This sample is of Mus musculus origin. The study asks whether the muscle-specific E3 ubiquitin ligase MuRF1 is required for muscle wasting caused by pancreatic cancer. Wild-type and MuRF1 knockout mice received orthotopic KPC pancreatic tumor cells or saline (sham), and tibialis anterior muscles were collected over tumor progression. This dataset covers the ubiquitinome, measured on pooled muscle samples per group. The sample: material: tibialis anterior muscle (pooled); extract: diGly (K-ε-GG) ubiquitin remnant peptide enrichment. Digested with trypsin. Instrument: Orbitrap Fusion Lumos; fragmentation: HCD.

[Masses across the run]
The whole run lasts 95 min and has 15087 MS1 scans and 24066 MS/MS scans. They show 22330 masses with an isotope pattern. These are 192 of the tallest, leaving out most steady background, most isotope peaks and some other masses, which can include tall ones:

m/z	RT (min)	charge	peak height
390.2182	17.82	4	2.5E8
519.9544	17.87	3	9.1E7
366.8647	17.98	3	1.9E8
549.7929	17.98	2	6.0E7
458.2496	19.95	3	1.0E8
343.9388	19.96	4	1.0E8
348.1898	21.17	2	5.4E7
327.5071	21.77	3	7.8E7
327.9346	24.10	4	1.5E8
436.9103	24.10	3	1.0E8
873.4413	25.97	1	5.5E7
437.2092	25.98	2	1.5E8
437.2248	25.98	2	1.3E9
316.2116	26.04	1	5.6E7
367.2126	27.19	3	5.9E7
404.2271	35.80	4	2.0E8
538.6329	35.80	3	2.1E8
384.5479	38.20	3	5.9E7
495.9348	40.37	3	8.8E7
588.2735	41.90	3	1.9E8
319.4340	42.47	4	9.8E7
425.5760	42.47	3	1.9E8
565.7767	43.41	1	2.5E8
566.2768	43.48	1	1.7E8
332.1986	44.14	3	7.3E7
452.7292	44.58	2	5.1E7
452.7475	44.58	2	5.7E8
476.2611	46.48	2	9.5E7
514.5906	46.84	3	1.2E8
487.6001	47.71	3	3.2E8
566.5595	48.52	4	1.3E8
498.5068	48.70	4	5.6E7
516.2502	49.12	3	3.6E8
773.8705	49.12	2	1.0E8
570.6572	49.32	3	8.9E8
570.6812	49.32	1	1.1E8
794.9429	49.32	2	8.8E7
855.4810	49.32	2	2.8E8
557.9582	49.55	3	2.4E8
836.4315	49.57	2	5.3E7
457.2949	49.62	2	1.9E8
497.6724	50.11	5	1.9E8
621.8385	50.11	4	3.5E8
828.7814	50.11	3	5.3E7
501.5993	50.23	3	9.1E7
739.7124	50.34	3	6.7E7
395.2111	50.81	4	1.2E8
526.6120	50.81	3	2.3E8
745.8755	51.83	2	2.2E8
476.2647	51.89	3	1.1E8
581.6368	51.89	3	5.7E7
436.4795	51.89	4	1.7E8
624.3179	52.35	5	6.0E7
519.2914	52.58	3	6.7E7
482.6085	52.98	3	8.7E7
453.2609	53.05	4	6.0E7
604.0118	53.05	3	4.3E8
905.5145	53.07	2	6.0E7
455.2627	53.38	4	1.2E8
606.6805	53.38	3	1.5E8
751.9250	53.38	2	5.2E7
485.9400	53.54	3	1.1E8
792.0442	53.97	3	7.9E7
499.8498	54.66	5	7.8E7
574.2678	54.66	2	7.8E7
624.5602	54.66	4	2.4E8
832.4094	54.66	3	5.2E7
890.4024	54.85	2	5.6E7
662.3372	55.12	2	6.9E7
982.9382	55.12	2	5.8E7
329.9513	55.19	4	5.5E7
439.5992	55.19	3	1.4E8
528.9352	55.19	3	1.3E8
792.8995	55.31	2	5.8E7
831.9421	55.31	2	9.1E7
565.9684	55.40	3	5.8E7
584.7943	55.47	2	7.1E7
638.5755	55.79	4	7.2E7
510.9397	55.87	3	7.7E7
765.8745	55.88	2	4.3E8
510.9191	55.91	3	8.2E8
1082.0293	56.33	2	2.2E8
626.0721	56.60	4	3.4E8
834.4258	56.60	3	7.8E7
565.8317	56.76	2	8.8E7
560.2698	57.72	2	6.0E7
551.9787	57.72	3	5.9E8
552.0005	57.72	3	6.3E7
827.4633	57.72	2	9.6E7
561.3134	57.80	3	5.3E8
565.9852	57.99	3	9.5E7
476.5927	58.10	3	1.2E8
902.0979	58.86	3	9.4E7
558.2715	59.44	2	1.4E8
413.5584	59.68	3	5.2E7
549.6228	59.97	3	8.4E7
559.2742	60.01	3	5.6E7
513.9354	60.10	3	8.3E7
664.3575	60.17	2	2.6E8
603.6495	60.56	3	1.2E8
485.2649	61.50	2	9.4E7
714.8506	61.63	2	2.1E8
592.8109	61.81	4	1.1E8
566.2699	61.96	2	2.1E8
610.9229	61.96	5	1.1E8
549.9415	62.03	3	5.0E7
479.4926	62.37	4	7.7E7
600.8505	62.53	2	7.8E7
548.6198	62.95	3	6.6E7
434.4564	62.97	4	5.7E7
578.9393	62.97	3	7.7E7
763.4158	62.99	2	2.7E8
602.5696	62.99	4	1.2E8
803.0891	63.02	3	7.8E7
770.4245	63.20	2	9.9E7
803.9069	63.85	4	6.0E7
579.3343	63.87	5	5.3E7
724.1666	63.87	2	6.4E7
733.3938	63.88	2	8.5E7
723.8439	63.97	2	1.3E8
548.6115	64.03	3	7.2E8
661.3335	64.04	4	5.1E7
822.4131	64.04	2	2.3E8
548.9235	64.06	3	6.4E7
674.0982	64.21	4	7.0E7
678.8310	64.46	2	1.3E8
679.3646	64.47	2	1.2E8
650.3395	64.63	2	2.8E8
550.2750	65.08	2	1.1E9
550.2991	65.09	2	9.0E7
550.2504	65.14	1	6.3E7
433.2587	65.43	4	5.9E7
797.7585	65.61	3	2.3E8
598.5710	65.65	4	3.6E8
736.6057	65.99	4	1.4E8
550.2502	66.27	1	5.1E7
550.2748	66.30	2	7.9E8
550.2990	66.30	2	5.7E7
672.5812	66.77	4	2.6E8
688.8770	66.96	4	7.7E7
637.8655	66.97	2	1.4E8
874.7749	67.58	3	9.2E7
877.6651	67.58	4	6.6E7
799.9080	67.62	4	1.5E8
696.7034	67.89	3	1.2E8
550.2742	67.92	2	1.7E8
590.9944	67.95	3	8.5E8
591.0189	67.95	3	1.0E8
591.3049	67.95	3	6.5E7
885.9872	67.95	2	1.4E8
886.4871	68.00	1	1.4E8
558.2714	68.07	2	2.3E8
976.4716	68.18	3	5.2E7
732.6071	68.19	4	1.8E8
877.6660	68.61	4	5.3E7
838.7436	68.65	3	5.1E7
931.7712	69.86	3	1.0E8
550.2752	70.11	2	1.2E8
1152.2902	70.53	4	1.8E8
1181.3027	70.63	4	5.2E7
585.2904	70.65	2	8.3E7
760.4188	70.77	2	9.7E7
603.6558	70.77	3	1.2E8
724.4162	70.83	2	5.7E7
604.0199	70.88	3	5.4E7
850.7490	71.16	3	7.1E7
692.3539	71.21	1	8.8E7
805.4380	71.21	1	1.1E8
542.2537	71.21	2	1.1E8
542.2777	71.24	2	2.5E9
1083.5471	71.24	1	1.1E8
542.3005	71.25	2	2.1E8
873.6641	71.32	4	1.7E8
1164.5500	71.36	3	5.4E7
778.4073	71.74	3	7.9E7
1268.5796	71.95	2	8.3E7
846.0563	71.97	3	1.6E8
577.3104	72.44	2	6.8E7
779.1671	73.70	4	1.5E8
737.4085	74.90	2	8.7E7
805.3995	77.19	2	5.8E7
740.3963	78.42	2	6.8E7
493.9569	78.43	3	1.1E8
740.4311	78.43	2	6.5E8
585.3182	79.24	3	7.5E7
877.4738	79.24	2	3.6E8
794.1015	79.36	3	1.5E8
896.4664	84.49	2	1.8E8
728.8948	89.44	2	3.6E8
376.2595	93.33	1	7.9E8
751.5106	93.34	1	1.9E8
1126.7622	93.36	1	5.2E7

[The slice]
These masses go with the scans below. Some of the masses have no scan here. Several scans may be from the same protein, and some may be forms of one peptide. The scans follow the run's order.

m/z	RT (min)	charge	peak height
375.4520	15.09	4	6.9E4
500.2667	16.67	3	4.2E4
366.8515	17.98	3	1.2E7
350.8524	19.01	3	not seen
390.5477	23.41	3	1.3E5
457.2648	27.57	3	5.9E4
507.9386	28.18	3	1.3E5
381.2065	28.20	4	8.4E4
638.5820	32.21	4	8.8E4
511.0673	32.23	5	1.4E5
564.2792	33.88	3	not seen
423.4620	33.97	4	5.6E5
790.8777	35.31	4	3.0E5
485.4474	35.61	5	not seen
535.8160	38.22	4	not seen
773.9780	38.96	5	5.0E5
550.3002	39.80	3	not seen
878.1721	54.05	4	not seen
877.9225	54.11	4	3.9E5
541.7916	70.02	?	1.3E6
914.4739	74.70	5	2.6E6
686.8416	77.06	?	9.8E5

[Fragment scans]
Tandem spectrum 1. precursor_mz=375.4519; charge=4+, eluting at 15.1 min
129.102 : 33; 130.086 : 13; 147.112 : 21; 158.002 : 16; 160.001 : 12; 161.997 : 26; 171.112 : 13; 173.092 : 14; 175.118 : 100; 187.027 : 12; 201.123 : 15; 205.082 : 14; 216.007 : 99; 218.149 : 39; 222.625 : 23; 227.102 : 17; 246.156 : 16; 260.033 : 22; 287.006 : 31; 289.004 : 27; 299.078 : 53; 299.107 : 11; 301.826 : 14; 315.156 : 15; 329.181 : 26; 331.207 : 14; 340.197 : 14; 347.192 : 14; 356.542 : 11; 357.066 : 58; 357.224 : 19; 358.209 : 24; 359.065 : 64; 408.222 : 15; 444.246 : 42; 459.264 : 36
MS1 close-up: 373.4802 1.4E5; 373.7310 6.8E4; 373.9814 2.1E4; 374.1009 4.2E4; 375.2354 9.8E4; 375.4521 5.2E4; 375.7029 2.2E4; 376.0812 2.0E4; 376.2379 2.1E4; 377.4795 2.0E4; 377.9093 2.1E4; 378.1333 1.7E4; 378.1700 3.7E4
Peak identities:
  147.112 y1 +K
  218.149 y2 +A
  347.192 y3 +E
  444.246 y4 +P
  222.625 y4^2
  340.197 b2 +K[+114.0429]P
  129.102 y1-H2O
  130.086 y1-NH3
  201.123 y2-NH3
  329.181 y3-H2O
  358.209 internal QKT
Putative peptide: K[+114.0429]PAQKTAESPEAK [weak]; alternatively KPAQK[+114.0429]TAESPEAK [very weak]

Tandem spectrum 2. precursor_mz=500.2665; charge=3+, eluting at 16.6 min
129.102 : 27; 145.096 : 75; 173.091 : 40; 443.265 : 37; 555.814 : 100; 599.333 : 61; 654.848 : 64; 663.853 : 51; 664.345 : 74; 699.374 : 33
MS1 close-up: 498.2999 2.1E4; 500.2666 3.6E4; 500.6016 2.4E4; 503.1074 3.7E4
Peak identities:
  443.265 y4
  555.814 y9^2
  599.333 y10^2 +S
  663.853 y11^2 +E
  699.374 y12^2 +A
  173.091 b2 +TA
  129.102 y1-H2O
  654.848 y11-H2O^2
  145.096 a2
Putative peptide: TAESPEAK[+114.0429]KPAQK [weak]; alternatively TAESPEAKK[+114.0429]PAQK [weak]

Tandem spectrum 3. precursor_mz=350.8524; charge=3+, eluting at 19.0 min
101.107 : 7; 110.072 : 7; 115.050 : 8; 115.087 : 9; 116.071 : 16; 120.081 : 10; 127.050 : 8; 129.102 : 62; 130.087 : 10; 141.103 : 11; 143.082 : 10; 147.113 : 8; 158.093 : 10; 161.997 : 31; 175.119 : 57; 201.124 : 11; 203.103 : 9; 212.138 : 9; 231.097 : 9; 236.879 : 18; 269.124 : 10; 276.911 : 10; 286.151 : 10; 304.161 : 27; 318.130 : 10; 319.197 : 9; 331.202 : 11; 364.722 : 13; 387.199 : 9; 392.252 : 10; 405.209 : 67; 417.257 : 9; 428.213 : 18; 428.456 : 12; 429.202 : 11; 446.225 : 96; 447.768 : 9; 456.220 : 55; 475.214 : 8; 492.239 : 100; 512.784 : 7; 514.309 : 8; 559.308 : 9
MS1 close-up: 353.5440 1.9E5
Peak identities:
  175.119 y1 +R
  304.161 y2 +E
  405.209 y3 +T
  492.239 y4 +S
  446.225 b4
  559.308 b5 +I
  158.093 y1-NH3
  286.151 y2-H2O
  387.199 y3-H2O
  475.214 y4-NH3
  212.138 b2-H2O
  428.213 b4-H2O
  429.202 b4-NH3
  101.107 a1
  201.124 internal IS
  203.103 internal TT
  231.097 internal TE
  318.130 internal TTD
Putative peptide: KTTDISTER [very strong]

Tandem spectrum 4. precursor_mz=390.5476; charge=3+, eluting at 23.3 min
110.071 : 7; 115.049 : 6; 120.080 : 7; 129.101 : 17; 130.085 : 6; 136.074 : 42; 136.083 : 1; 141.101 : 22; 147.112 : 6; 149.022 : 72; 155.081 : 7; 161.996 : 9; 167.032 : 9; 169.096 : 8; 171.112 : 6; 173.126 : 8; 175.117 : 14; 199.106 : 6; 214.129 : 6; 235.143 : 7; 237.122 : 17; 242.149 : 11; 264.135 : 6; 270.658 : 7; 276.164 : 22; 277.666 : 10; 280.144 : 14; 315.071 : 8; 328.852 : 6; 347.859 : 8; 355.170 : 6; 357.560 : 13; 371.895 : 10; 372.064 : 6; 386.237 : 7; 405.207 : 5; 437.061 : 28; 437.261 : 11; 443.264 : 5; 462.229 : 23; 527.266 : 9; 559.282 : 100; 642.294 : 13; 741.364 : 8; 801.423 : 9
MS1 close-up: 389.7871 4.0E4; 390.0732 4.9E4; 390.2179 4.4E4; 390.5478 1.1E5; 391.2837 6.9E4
Peak identities:
  175.117 y1 +R
  276.164 y2 +T
  405.207 y3 +E
  462.229 y4 +G
  559.282 y5 +P
  280.144 y5^2
  801.423 y6 +K[+114.0429]
  169.096 b2 +AP
  141.101 a2
  242.149 a3
Putative peptide: APTVK[+114.0429]PGETR [very strong]

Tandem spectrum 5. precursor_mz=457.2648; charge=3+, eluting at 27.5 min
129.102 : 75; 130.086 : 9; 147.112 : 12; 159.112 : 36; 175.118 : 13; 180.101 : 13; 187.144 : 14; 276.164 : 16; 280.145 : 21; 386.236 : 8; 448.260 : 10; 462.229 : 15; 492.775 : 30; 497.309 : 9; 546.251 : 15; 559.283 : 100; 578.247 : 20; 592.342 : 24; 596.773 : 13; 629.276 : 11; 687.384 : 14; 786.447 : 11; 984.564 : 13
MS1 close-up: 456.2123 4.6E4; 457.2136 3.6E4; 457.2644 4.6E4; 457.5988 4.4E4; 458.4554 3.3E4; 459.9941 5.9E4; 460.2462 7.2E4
Relative to scan 4, the neutral mass is about 200.15 Da heavier. Shared peaks include scan 4's y1, y2, y4, y5 and y5^2.
Peak identities:
  175.118 y1 +R
  276.164 y2 +T
  462.229 y4 +GE
  559.283 y5 +P
  280.145 y5^2
  687.384 y6 +K
  786.447 y7 +V
  492.775 y9^2 +PT
  592.342 y11^2 +KA
  386.236 b4
  159.112 a2
Putative peptide: SVKAPTVKPGETR [very strong]

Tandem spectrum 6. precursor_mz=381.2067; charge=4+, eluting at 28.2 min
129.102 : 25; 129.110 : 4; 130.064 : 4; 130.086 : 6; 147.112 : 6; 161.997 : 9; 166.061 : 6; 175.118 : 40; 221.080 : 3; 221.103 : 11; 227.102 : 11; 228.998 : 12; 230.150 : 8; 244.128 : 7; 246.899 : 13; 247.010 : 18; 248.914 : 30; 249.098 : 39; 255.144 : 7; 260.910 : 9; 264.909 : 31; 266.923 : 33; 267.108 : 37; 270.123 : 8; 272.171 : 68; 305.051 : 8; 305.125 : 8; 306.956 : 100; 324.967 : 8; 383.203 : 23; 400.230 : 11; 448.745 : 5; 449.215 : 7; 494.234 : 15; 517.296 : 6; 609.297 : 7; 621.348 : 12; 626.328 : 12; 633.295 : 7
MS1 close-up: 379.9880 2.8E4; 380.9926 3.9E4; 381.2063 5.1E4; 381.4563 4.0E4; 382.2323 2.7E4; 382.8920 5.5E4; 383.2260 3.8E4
Peak identities:
  175.118 y1 +R
  272.171 y2 +P
  400.230 y3 +Q
  626.328 y5 +PE
  267.108 b2 +EH
  448.745 b8^2
  255.144 y2-NH3
  383.203 y3-NH3
  609.297 y5-NH3
  249.098 b2-H2O
  449.215 b4-H2O
Putative peptide: EHISTTKVPEQPR [strong]

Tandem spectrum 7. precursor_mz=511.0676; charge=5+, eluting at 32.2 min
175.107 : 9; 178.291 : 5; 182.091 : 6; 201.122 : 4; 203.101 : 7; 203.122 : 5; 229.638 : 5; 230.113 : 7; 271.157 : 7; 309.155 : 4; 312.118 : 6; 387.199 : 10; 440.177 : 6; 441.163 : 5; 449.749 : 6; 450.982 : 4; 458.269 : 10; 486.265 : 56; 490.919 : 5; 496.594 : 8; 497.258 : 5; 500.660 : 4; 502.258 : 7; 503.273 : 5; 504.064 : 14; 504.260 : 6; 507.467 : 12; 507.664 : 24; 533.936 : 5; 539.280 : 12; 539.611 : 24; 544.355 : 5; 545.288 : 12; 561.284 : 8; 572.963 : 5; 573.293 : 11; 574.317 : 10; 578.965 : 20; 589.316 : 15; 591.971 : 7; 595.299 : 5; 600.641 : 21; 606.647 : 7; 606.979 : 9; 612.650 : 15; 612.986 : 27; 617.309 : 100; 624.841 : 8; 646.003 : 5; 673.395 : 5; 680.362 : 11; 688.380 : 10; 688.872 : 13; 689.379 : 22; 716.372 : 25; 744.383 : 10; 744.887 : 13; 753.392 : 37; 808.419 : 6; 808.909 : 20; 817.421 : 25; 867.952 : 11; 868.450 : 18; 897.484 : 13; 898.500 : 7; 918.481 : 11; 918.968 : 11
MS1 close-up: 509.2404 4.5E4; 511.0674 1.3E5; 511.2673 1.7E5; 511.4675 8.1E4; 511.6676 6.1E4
Peak identities:
  544.355 y4
  673.395 y5 +E
  897.484 y7 +SH
  574.317 y9^2 +HI
  624.841 y10^2 +T
  688.872 y11^2 +Q
  753.392 y12^2 +E
  545.288 y13^3 +Q
  867.952 y14^2 +T
  578.965 y14^3
  612.650 y15^3 +T
  387.199 b3 +TRE
  486.265 b4 +V
  617.309 b5 +M
  309.155 b5^2
  716.372 b6 +V
  817.421 b7 +T
  918.481 b8 +T
  680.362 y11-NH3^2
  744.383 y12-H2O^2
  744.887 y12-NH3^2
  808.419 y13-H2O^2
  808.909 y13-NH3^2
  458.269 a4
  688.380 a6
  507.467 prec-H2O^5
  507.664 prec-NH3^5
  175.107 internal TT-CO
  201.122 internal VT
  203.101 internal TT
  230.113 internal TQ
  612.986 y15^3 iso1
  868.450 y14^2 iso1
Putative peptide: TREVMVTTQEQTHISHEQIRK [very strong]

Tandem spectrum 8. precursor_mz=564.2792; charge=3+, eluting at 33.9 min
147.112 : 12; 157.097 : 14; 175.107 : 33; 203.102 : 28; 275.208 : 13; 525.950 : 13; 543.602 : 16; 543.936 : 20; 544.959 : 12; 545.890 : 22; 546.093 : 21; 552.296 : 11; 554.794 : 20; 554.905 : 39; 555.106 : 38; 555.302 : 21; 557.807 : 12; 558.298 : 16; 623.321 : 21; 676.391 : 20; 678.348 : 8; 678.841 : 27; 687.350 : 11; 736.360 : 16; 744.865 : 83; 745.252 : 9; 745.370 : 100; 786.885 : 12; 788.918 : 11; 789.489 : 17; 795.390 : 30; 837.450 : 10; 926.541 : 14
Peak identities:
  147.112 y1 +K
  275.208 y2 +K
  676.391 y6
  789.489 y7 +I
  926.541 y8 +H
  557.807 y10^2 +GM
  623.321 y11^2 +M
  687.350 y12^2 +Q
  744.865 y13^2 +D
  795.390 y14^2 +T
  203.102 b2 +TT
  678.348 y12-H2O^2
  678.841 y12-NH3^2
  736.360 y13-NH3^2
  786.885 y14-NH3^2
  175.107 a2
  745.370 y13^2 iso1
Putative peptide: TTDQMGMHISSQVKK [very strong]

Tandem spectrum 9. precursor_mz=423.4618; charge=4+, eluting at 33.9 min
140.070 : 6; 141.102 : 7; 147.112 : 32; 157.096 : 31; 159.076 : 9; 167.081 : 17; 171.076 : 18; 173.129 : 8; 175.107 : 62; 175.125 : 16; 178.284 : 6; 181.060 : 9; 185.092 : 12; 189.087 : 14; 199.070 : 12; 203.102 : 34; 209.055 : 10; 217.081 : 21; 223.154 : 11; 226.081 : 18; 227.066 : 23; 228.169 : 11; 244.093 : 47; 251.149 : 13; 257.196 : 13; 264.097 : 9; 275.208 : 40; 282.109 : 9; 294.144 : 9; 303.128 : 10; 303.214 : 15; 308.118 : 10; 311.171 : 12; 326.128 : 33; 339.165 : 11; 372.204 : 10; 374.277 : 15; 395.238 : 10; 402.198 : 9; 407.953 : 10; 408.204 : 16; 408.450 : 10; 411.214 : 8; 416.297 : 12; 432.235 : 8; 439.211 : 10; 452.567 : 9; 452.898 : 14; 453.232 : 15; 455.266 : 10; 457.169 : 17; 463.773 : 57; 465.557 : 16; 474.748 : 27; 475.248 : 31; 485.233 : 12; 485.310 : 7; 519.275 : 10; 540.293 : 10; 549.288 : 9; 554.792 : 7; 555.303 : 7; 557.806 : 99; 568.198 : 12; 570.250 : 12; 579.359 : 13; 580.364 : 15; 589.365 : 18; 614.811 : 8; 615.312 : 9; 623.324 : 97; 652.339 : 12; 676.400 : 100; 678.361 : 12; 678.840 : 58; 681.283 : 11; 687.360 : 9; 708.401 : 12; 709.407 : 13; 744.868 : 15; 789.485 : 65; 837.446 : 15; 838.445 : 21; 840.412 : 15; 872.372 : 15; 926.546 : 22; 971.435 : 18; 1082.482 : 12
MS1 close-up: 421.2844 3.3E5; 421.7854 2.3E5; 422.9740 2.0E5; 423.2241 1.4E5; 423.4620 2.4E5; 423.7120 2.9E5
Same neutral mass as scan 8, in a different charge state and at about the same time. The peaks in common include that scan's y2, y6, y7, y8, y10^2, y11^2, y12^2 and y13^2.
Peak identities:
  147.112 y1 +K
  275.208 y2 +K
  374.277 y3 +V
  589.365 y5 +SQ
  676.400 y6 +S
  789.485 y7 +I
  926.546 y8 +H
  463.773 y8^2
  557.806 y10^2 +GM
  372.204 y10^3
  623.324 y11^2 +M
  687.360 y12^2 +Q
  744.868 y13^2 +D
  203.102 b2 +TT
  257.196 y2-H2O
  485.310 y4-NH3
  455.266 y8-NH3^2
  549.288 y10-NH3^2
  614.811 y11-NH3^2
  678.840 y12-NH3^2
  185.092 b2-H2O
  175.107 a2
  189.087 internal TD-CO
  199.070 internal TD-H2O
  217.081 internal TD
  223.154 internal HI-CO
  228.169 internal VK
  244.093 internal DQ
  251.149 internal HI
  303.128 internal SSQ
  326.128 internal GMH
  402.198 internal SSQV
  439.211 internal GMHI
  457.169 internal MGMH
  615.312 y11-NH3^2 iso1
Putative peptide: TTDQMGMHISSQVKK [very strong]

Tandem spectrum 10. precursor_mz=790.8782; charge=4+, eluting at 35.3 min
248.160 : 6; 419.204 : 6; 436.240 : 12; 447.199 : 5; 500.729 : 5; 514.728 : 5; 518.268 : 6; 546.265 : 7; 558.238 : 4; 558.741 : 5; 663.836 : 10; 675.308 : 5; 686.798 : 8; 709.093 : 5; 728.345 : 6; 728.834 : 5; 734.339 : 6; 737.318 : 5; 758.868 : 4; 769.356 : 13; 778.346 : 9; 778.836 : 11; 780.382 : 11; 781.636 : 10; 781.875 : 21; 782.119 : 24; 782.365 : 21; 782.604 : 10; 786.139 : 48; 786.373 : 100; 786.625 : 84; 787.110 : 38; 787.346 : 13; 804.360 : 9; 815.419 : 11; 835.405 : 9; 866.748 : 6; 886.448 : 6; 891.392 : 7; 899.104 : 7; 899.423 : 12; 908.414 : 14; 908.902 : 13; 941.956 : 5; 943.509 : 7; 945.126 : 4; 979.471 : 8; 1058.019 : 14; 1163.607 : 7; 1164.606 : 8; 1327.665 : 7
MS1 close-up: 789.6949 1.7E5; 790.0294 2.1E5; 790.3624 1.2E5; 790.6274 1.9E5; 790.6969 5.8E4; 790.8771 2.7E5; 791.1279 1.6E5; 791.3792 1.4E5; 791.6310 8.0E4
Peak identities:
  248.160 y2 +TK
  436.240 y4 +ST
  815.419 y7 +EHI
  943.509 y8 +K
  1163.607 y10 +GY
  663.836 y11^2 +Y
  728.345 y12^2 +E
  899.104 y23^3
  782.365 b20^3
  447.199 b4-H2O
  546.265 b5-H2O
  675.308 b6-H2O
  804.360 b7-H2O
  891.392 b8-H2O
  514.728 b9-H2O^2
  558.238 b10-H2O^2
  686.798 b12-NH3^2
  737.318 b13-NH3^2
  787.346 b14-H2O^2
  908.414 b16-H2O^2
  908.902 b16-NH3^2
  786.139 prec-H2O^4
  786.373 prec-NH3^4
  558.741 b10-H2O^2 iso1
  786.625 prec-NH3^4 iso1
  1164.606 y10 iso1
Putative peptide: EPTHVEESHSQQTTLEYGYKEHISTTK at M+1 [strong]

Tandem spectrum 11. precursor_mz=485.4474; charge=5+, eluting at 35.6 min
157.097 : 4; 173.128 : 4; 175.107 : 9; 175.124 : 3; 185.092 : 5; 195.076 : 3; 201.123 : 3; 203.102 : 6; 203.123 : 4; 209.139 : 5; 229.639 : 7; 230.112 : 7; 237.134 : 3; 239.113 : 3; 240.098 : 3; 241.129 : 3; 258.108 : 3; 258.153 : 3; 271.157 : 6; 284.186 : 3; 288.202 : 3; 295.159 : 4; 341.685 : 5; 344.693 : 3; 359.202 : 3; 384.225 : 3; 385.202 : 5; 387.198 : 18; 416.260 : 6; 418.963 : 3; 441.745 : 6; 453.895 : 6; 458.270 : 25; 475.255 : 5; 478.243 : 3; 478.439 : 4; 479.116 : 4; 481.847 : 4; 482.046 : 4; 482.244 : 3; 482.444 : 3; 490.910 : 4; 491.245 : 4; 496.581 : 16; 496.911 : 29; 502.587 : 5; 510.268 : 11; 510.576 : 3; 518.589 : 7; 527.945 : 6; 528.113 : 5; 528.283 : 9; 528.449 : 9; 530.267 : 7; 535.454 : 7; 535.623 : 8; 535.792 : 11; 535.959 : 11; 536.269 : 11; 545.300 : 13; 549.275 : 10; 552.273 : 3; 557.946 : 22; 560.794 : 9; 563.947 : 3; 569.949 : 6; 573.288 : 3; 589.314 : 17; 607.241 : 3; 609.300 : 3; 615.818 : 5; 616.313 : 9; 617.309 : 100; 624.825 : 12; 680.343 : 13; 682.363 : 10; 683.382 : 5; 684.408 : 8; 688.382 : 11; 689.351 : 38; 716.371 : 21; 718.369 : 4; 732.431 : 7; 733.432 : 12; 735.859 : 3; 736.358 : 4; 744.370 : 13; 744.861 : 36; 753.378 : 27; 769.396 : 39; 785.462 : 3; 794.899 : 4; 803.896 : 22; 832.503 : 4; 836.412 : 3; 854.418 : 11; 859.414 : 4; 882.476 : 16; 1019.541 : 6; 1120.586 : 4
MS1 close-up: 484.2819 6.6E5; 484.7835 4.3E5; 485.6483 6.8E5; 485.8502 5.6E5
Relative to scan 7, the neutral mass is about 128.10 Da lighter. Recurring here: scan 7's b3, b5 and b6. Shifted by that mass, divided by the ion's charge: that scan's y4 to 416.260 (y3 here), y5 to 545.300 (y4 here), y7 to 769.396 (y6 here), y9^2 to 510.268 (y8^2 here), y10^2 to 560.794 (y9^2 here).
Peak identities:
  288.202 y2 +IR
  416.260 y3 +Q
  545.300 y4 +E
  682.363 y5 +H
  341.685 y5^2
  769.396 y6 +S
  385.202 y6^2
  882.476 y7 +I
  441.745 y7^2
  1019.541 y8 +H
  510.268 y8^2
  1120.586 y9 +T
  560.794 y9^2
  624.825 y10^2 +Q
  689.351 y11^2 +E
  753.378 y12^2 +Q
  502.587 y12^3
  803.896 y13^2 +T
  536.269 y13^3
  854.418 y14^2 +T
  569.949 y14^3
  258.153 b2 +TR
  387.198 b3 +E
  617.309 b5 +VM
  716.371 b6 +V
  552.273 b14^3
  528.283 y4-NH3
  615.818 y10-H2O^2
  616.313 y10-NH3^2
  680.343 y11-H2O^2
  744.370 y12-H2O^2
  744.861 y12-NH3^2
  794.899 y13-H2O^2
  241.129 b2-NH3
  359.202 a3
  589.314 a5
  688.382 a6
  481.847 prec-H2O^5
  482.046 prec-NH3^5
  173.128 internal VT-CO
  175.107 internal TT-CO
  185.092 internal TT-H2O
  201.123 internal VT
  203.102 internal TT
  230.112 internal TQ
  239.113 internal TH
  240.098 internal QE-H2O
  258.108 internal QE
  482.244 prec-NH3^5 iso1
  482.444 prec-NH3^5 iso2
Putative peptide: TREVMVTTQEQTHISHEQIR [very strong]

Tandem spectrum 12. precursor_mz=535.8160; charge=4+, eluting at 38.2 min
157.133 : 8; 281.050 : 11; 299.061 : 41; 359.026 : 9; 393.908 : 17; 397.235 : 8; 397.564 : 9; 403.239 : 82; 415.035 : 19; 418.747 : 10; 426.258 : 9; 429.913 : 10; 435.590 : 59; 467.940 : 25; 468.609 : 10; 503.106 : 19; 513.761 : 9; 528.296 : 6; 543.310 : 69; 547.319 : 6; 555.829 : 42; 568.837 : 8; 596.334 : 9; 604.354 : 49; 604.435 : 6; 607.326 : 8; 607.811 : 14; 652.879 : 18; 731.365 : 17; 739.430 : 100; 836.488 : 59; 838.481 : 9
Peak identities:
  543.310 y5
  739.430 y7 +PV
  836.488 y8 +P
  418.747 y8^2
  555.829 b10^2
  604.354 b11^2 +P
  403.239 b11^3
  652.879 b12^2 +P
  435.590 b12^3
  467.940 b13^3 +P
  607.326 y12-NH3^2
  547.319 b10-NH3^2
Putative peptide: KVVTKPKEEAPPPPVPEVAK [strong]

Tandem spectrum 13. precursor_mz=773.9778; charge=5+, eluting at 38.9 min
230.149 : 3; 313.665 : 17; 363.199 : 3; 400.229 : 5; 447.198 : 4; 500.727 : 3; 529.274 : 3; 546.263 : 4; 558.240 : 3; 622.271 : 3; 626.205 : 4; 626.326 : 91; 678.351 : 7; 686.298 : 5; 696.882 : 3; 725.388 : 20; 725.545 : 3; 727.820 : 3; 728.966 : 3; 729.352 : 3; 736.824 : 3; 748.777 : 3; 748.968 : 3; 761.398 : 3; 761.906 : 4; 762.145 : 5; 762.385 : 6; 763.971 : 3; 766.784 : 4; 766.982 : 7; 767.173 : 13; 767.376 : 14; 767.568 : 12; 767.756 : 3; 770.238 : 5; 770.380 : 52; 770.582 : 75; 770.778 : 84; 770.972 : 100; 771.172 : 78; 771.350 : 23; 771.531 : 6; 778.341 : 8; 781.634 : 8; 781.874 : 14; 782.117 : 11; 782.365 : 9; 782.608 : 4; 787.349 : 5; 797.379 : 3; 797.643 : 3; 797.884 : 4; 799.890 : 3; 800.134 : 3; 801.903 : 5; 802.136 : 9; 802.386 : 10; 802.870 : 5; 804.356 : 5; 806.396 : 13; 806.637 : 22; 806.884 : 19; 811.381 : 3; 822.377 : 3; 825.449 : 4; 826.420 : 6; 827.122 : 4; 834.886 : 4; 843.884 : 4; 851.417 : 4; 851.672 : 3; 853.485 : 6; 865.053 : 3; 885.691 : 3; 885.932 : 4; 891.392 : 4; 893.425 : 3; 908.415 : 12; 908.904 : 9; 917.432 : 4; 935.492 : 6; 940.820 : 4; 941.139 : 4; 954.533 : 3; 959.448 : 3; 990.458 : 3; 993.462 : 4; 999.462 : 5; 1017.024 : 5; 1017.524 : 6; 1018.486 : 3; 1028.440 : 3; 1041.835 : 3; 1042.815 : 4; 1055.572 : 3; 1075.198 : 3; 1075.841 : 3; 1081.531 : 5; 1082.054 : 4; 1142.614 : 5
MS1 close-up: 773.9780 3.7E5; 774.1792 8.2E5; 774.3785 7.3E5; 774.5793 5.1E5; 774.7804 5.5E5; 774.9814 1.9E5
Peak identities:
  400.229 y3 +QPR
  529.274 y4 +E
  626.326 y5 +P
  313.665 y5^2
  725.388 y6 +V
  363.199 y6^2
  853.485 y7 +K
  954.533 y8 +T
  1055.572 y9 +T
  1142.614 y10 +S
  696.882 y12^2 +HI
  761.398 y13^2 +E
  825.449 y14^2 +K
  935.492 y16^2 +GY
  1017.024 y17^2 +Y
  678.351 y17^3
  1081.531 y18^2 +E
  826.420 y21^3 +TTL
  940.820 y24^3 +SQQ
  782.365 b20^3
  447.198 b4-H2O
  546.263 b5-H2O
  804.356 b7-H2O
  891.392 b8-H2O
  1028.440 b9-H2O
  558.240 b10-H2O^2
  622.271 b11-H2O^2
  686.298 b12-H2O^2
  736.824 b13-H2O^2
  787.349 b14-H2O^2
  843.884 b15-H2O^2
  908.415 b16-H2O^2
  908.904 b16-NH3^2
  770.380 prec-H2O^5
  770.582 prec-NH3^5
  761.906 y13^2 iso1
  770.778 prec-NH3^5 iso1
  770.972 prec-NH3^5 iso2
  771.172 prec-NH3^5 iso3
  1017.524 y17^2 iso1
Putative peptide: EPTHVEESHSQQTTLEYGYKEHISTTKVPEQPR [very strong]

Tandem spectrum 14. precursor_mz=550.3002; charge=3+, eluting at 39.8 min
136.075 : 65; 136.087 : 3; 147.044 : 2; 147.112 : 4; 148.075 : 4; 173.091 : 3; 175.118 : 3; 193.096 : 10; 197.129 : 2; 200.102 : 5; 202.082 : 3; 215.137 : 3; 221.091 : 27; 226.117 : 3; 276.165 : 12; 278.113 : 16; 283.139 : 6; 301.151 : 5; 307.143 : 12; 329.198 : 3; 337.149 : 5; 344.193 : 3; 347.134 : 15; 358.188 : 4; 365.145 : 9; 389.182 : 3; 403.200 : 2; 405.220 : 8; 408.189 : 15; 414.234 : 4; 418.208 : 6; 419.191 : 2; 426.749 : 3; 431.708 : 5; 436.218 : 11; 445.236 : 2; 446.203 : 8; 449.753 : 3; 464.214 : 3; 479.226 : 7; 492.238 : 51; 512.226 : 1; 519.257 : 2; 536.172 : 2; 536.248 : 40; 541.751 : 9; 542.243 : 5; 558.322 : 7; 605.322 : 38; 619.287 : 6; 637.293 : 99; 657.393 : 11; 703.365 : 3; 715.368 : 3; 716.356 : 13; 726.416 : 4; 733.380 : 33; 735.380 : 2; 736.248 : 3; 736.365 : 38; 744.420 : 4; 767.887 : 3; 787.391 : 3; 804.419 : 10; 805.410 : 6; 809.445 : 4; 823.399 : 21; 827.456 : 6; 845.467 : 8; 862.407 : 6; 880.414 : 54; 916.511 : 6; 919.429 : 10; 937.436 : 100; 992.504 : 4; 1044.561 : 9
Peak identities:
  175.118 y1 +R
  276.165 y2 +T
  492.238 y4 +SE
  605.322 y5 +I
  733.380 y6 +Q
  804.419 y7 +A
  992.504 y9 +ST
  344.193 b2 +TK[+114.0429]
  445.236 b3 +T
  558.322 b4 +I
  657.393 b5 +V
  329.198 b5^2
  744.420 b6 +S
  845.467 b7 +T
  916.511 b8 +A
  1044.561 b9 +Q
  715.368 y6-H2O
  716.356 y6-NH3
  358.188 y6-H2O^2
  787.391 y7-NH3
  726.416 b6-H2O
  827.456 b7-H2O
  414.234 b7-H2O^2
  449.753 b8-H2O^2
  283.139 internal TAQ-H2O
  301.151 internal TAQ
Putative peptide: TK[+114.0429]TIVSTAQISETR [very strong]

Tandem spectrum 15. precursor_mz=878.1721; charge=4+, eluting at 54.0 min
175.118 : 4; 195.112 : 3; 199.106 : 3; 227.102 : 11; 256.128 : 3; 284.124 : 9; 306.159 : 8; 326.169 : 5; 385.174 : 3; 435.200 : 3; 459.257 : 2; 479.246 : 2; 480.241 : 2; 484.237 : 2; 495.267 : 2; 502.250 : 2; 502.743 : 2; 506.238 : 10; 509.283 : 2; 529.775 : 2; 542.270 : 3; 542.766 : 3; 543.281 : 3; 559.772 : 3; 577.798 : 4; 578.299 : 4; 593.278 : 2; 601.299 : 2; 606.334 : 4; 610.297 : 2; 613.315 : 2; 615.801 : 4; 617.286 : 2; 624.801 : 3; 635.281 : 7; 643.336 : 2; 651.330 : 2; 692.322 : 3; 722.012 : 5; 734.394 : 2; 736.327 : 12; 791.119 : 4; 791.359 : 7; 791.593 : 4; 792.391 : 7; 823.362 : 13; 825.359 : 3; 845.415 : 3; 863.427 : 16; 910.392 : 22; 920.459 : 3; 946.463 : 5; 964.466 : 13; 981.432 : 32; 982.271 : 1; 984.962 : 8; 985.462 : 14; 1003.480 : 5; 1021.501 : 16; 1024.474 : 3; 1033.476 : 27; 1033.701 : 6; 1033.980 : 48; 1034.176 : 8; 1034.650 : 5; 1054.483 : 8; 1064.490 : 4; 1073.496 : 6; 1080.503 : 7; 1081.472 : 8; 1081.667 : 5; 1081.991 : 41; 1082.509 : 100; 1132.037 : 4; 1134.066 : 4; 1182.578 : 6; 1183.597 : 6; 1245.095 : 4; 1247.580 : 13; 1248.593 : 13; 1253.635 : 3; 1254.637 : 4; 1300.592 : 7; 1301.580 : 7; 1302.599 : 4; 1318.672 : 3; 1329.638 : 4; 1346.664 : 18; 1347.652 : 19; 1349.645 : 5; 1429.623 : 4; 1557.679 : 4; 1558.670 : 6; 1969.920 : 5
Peak identities:
  175.118 y1 +R
  306.159 y2 +M
  435.200 y3 +E
  506.238 y4 +A
  635.281 y5 +E
  736.327 y6 +T
  823.362 y7 +S
  910.392 y8 +S
  981.432 y9 +A
  1080.503 y10 +V
  1300.592 y12 +GY
  1429.623 y13 +E
  1558.670 y14 +Q[+0.9840]
  1969.920 y17 +PWK
  985.462 y17^2
  1033.980 y18^2 +P
  1082.509 y19^2 +P
  722.012 y19^3
  1132.037 y20^2 +V
  1245.095 y22^2 +PE
  459.257 b4
  792.391 b7 +TTM
  863.427 b8 +A
  964.466 b9 +T
  1021.501 b10 +G
  559.772 b11^2 +P
  1247.580 b12 +E
  1346.664 b13 +V
  651.330 b18^3
  1134.066 b21^2 +Q[+0.9840]EG
  1073.496 y19-H2O^2
  543.281 b5-NH3
  643.336 b6-H2O
  845.415 b8-H2O
  946.463 b9-H2O
  1003.480 b10-H2O
  502.250 b10-H2O^2
  502.743 b10-NH3^2
  1329.638 b13-NH3
  1318.672 a13
  195.112 internal PP
  199.106 internal PE-CO
  227.102 internal PE
  256.128 internal TGP
  284.124 internal GPE
  326.169 internal PEV
  385.174 internal TGPE
  509.283 internal PPWK
  1248.593 b12 iso1
Putative peptide: KTQTTTMATGPEVPPPWKQ[+0.9840]EGYVASSTEAEMR [strong]

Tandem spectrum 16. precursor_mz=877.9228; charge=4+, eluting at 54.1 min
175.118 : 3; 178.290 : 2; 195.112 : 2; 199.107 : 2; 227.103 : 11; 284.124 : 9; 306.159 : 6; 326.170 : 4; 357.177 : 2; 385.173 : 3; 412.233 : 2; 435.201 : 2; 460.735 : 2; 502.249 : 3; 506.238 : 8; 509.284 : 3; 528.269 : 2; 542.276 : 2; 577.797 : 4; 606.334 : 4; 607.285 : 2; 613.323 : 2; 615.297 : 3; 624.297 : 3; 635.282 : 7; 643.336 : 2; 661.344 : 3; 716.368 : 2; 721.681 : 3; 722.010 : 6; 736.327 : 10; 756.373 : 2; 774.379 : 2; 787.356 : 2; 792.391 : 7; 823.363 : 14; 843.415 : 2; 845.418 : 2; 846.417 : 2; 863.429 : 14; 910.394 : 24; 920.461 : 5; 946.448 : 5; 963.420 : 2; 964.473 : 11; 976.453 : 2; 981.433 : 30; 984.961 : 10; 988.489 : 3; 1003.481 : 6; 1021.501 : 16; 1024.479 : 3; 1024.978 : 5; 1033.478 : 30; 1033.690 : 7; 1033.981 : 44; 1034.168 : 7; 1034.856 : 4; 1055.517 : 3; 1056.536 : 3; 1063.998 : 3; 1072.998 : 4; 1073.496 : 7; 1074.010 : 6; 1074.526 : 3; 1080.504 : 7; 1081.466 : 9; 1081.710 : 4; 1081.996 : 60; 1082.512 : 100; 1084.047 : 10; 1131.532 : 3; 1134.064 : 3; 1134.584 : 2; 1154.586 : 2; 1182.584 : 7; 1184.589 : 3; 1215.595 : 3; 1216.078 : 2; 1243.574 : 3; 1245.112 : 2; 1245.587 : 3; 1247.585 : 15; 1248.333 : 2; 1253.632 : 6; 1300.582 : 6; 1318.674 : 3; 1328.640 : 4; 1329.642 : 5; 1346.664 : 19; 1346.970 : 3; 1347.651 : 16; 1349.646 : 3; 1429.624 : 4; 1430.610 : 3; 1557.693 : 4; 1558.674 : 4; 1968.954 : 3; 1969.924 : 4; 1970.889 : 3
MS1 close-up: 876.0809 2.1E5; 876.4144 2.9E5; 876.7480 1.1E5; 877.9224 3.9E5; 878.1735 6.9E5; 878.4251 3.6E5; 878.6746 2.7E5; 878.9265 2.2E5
Against scan 15, the neutral mass is about 1.00 Da lighter. Shared peaks include that scan's y5, y6, y7, y8, y9, y10, y12 and y13. Moved by the same mass, divided by the ion's charge: that scan's y14 to 1557.693, y17^2 to 984.961, y18^2 to 1033.478, y19^2 to 1081.996, y19^3 to 721.681.
Peak identities:
  175.118 y1 +R
  306.159 y2 +M
  435.201 y3 +E
  506.238 y4 +A
  635.282 y5 +E
  736.327 y6 +T
  823.363 y7 +S
  910.394 y8 +S
  981.433 y9 +A
  1080.504 y10 +V
  1243.574 y11 +Y
  1300.582 y12 +G
  1429.624 y13 +E
  1557.693 y14 +Q
  984.961 y17^2 +PWK
  1033.478 y18^2 +P
  1081.996 y19^2 +P
  721.681 y19^3
  1131.532 y20^2 +V
  661.344 b6
  792.391 b7 +M
  863.429 b8 +A
  964.473 b9 +T
  1021.501 b10 +G
  1247.585 b12 +PE
  624.297 b12^2
  1346.664 b13 +V
  843.415 b23^3
  963.420 y9-H2O
  976.453 y17-NH3^2
  1024.479 y18-H2O^2
  1024.978 y18-NH3^2
  1072.998 y19-H2O^2
  1073.496 y19-NH3^2
  643.336 b6-H2O
  774.379 b7-H2O
  845.418 b8-H2O
  846.417 b8-NH3
  946.448 b9-H2O
  1003.481 b10-H2O
  502.249 b10-H2O^2
  615.297 b12-H2O^2
  1328.640 b13-H2O
  1329.642 b13-NH3
  1318.674 a13
  195.112 internal PP
  199.107 internal PE-CO
  227.103 internal PE
  284.124 internal GPE
  326.170 internal PEV
  385.173 internal TGPE
  412.233 internal PWK
  509.284 internal PPWK
  722.010 y19^3 iso1
  1033.981 y18^2 iso1
Putative peptide: KTQTTTMATGPEVPPPWKQEGYVASSTEAEMR [very strong]

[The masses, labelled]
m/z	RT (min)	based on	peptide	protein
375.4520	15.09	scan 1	K[+114.0429]PAQKTAESPEAK (site uncertain)	a variant or close relative of Ttn
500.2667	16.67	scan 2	TAESPEAK[+114.0429]KPAQK (site uncertain)	a variant or close relative of Ttn
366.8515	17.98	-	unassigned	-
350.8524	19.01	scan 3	KTTDISTER	Ttn
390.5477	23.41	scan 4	APTVK[+114.0429]PGETR	Ttn
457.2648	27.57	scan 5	SVKAPTVKPGETR	Ttn
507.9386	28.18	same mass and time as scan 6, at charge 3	EHISTTKVPEQPR	Ttn
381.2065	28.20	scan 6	EHISTTKVPEQPR	Ttn
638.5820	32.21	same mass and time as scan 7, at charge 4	TREVMVTTQEQTHISHEQIRK	Ttn
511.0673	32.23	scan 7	TREVMVTTQEQTHISHEQIRK	Ttn
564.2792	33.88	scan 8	TTDQMGMHISSQVKK	Ttn
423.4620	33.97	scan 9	TTDQMGMHISSQVKK	Ttn
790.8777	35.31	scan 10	EPTHVEESHSQQTTLEYGYKEHISTTK at M+1	Ttn
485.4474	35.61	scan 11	TREVMVTTQEQTHISHEQIR	Ttn
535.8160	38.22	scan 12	KVVTKPKEEAPPPPVPEVAK	a variant or close relative of Ttn
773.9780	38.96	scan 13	EPTHVEESHSQQTTLEYGYKEHISTTKVPEQPR	Ttn
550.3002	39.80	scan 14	TK[+114.0429]TIVSTAQISETR	Ttn
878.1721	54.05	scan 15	KTQTTTMATGPEVPPPWKQ[+0.9840]EGYVASSTEAEMR	Ttn
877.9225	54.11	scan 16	KTQTTTMATGPEVPPPWKQEGYVASSTEAEMR	Ttn
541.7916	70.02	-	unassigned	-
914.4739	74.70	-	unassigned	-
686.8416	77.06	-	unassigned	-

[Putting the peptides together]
- Scans 1, 2, 3, 4, 5, 6, 7, 8, 9, 10, 11, 12, 13, 14, 15 and 16: 14 peptides of Titin (Ttn, A2ASS6) or of its close relatives.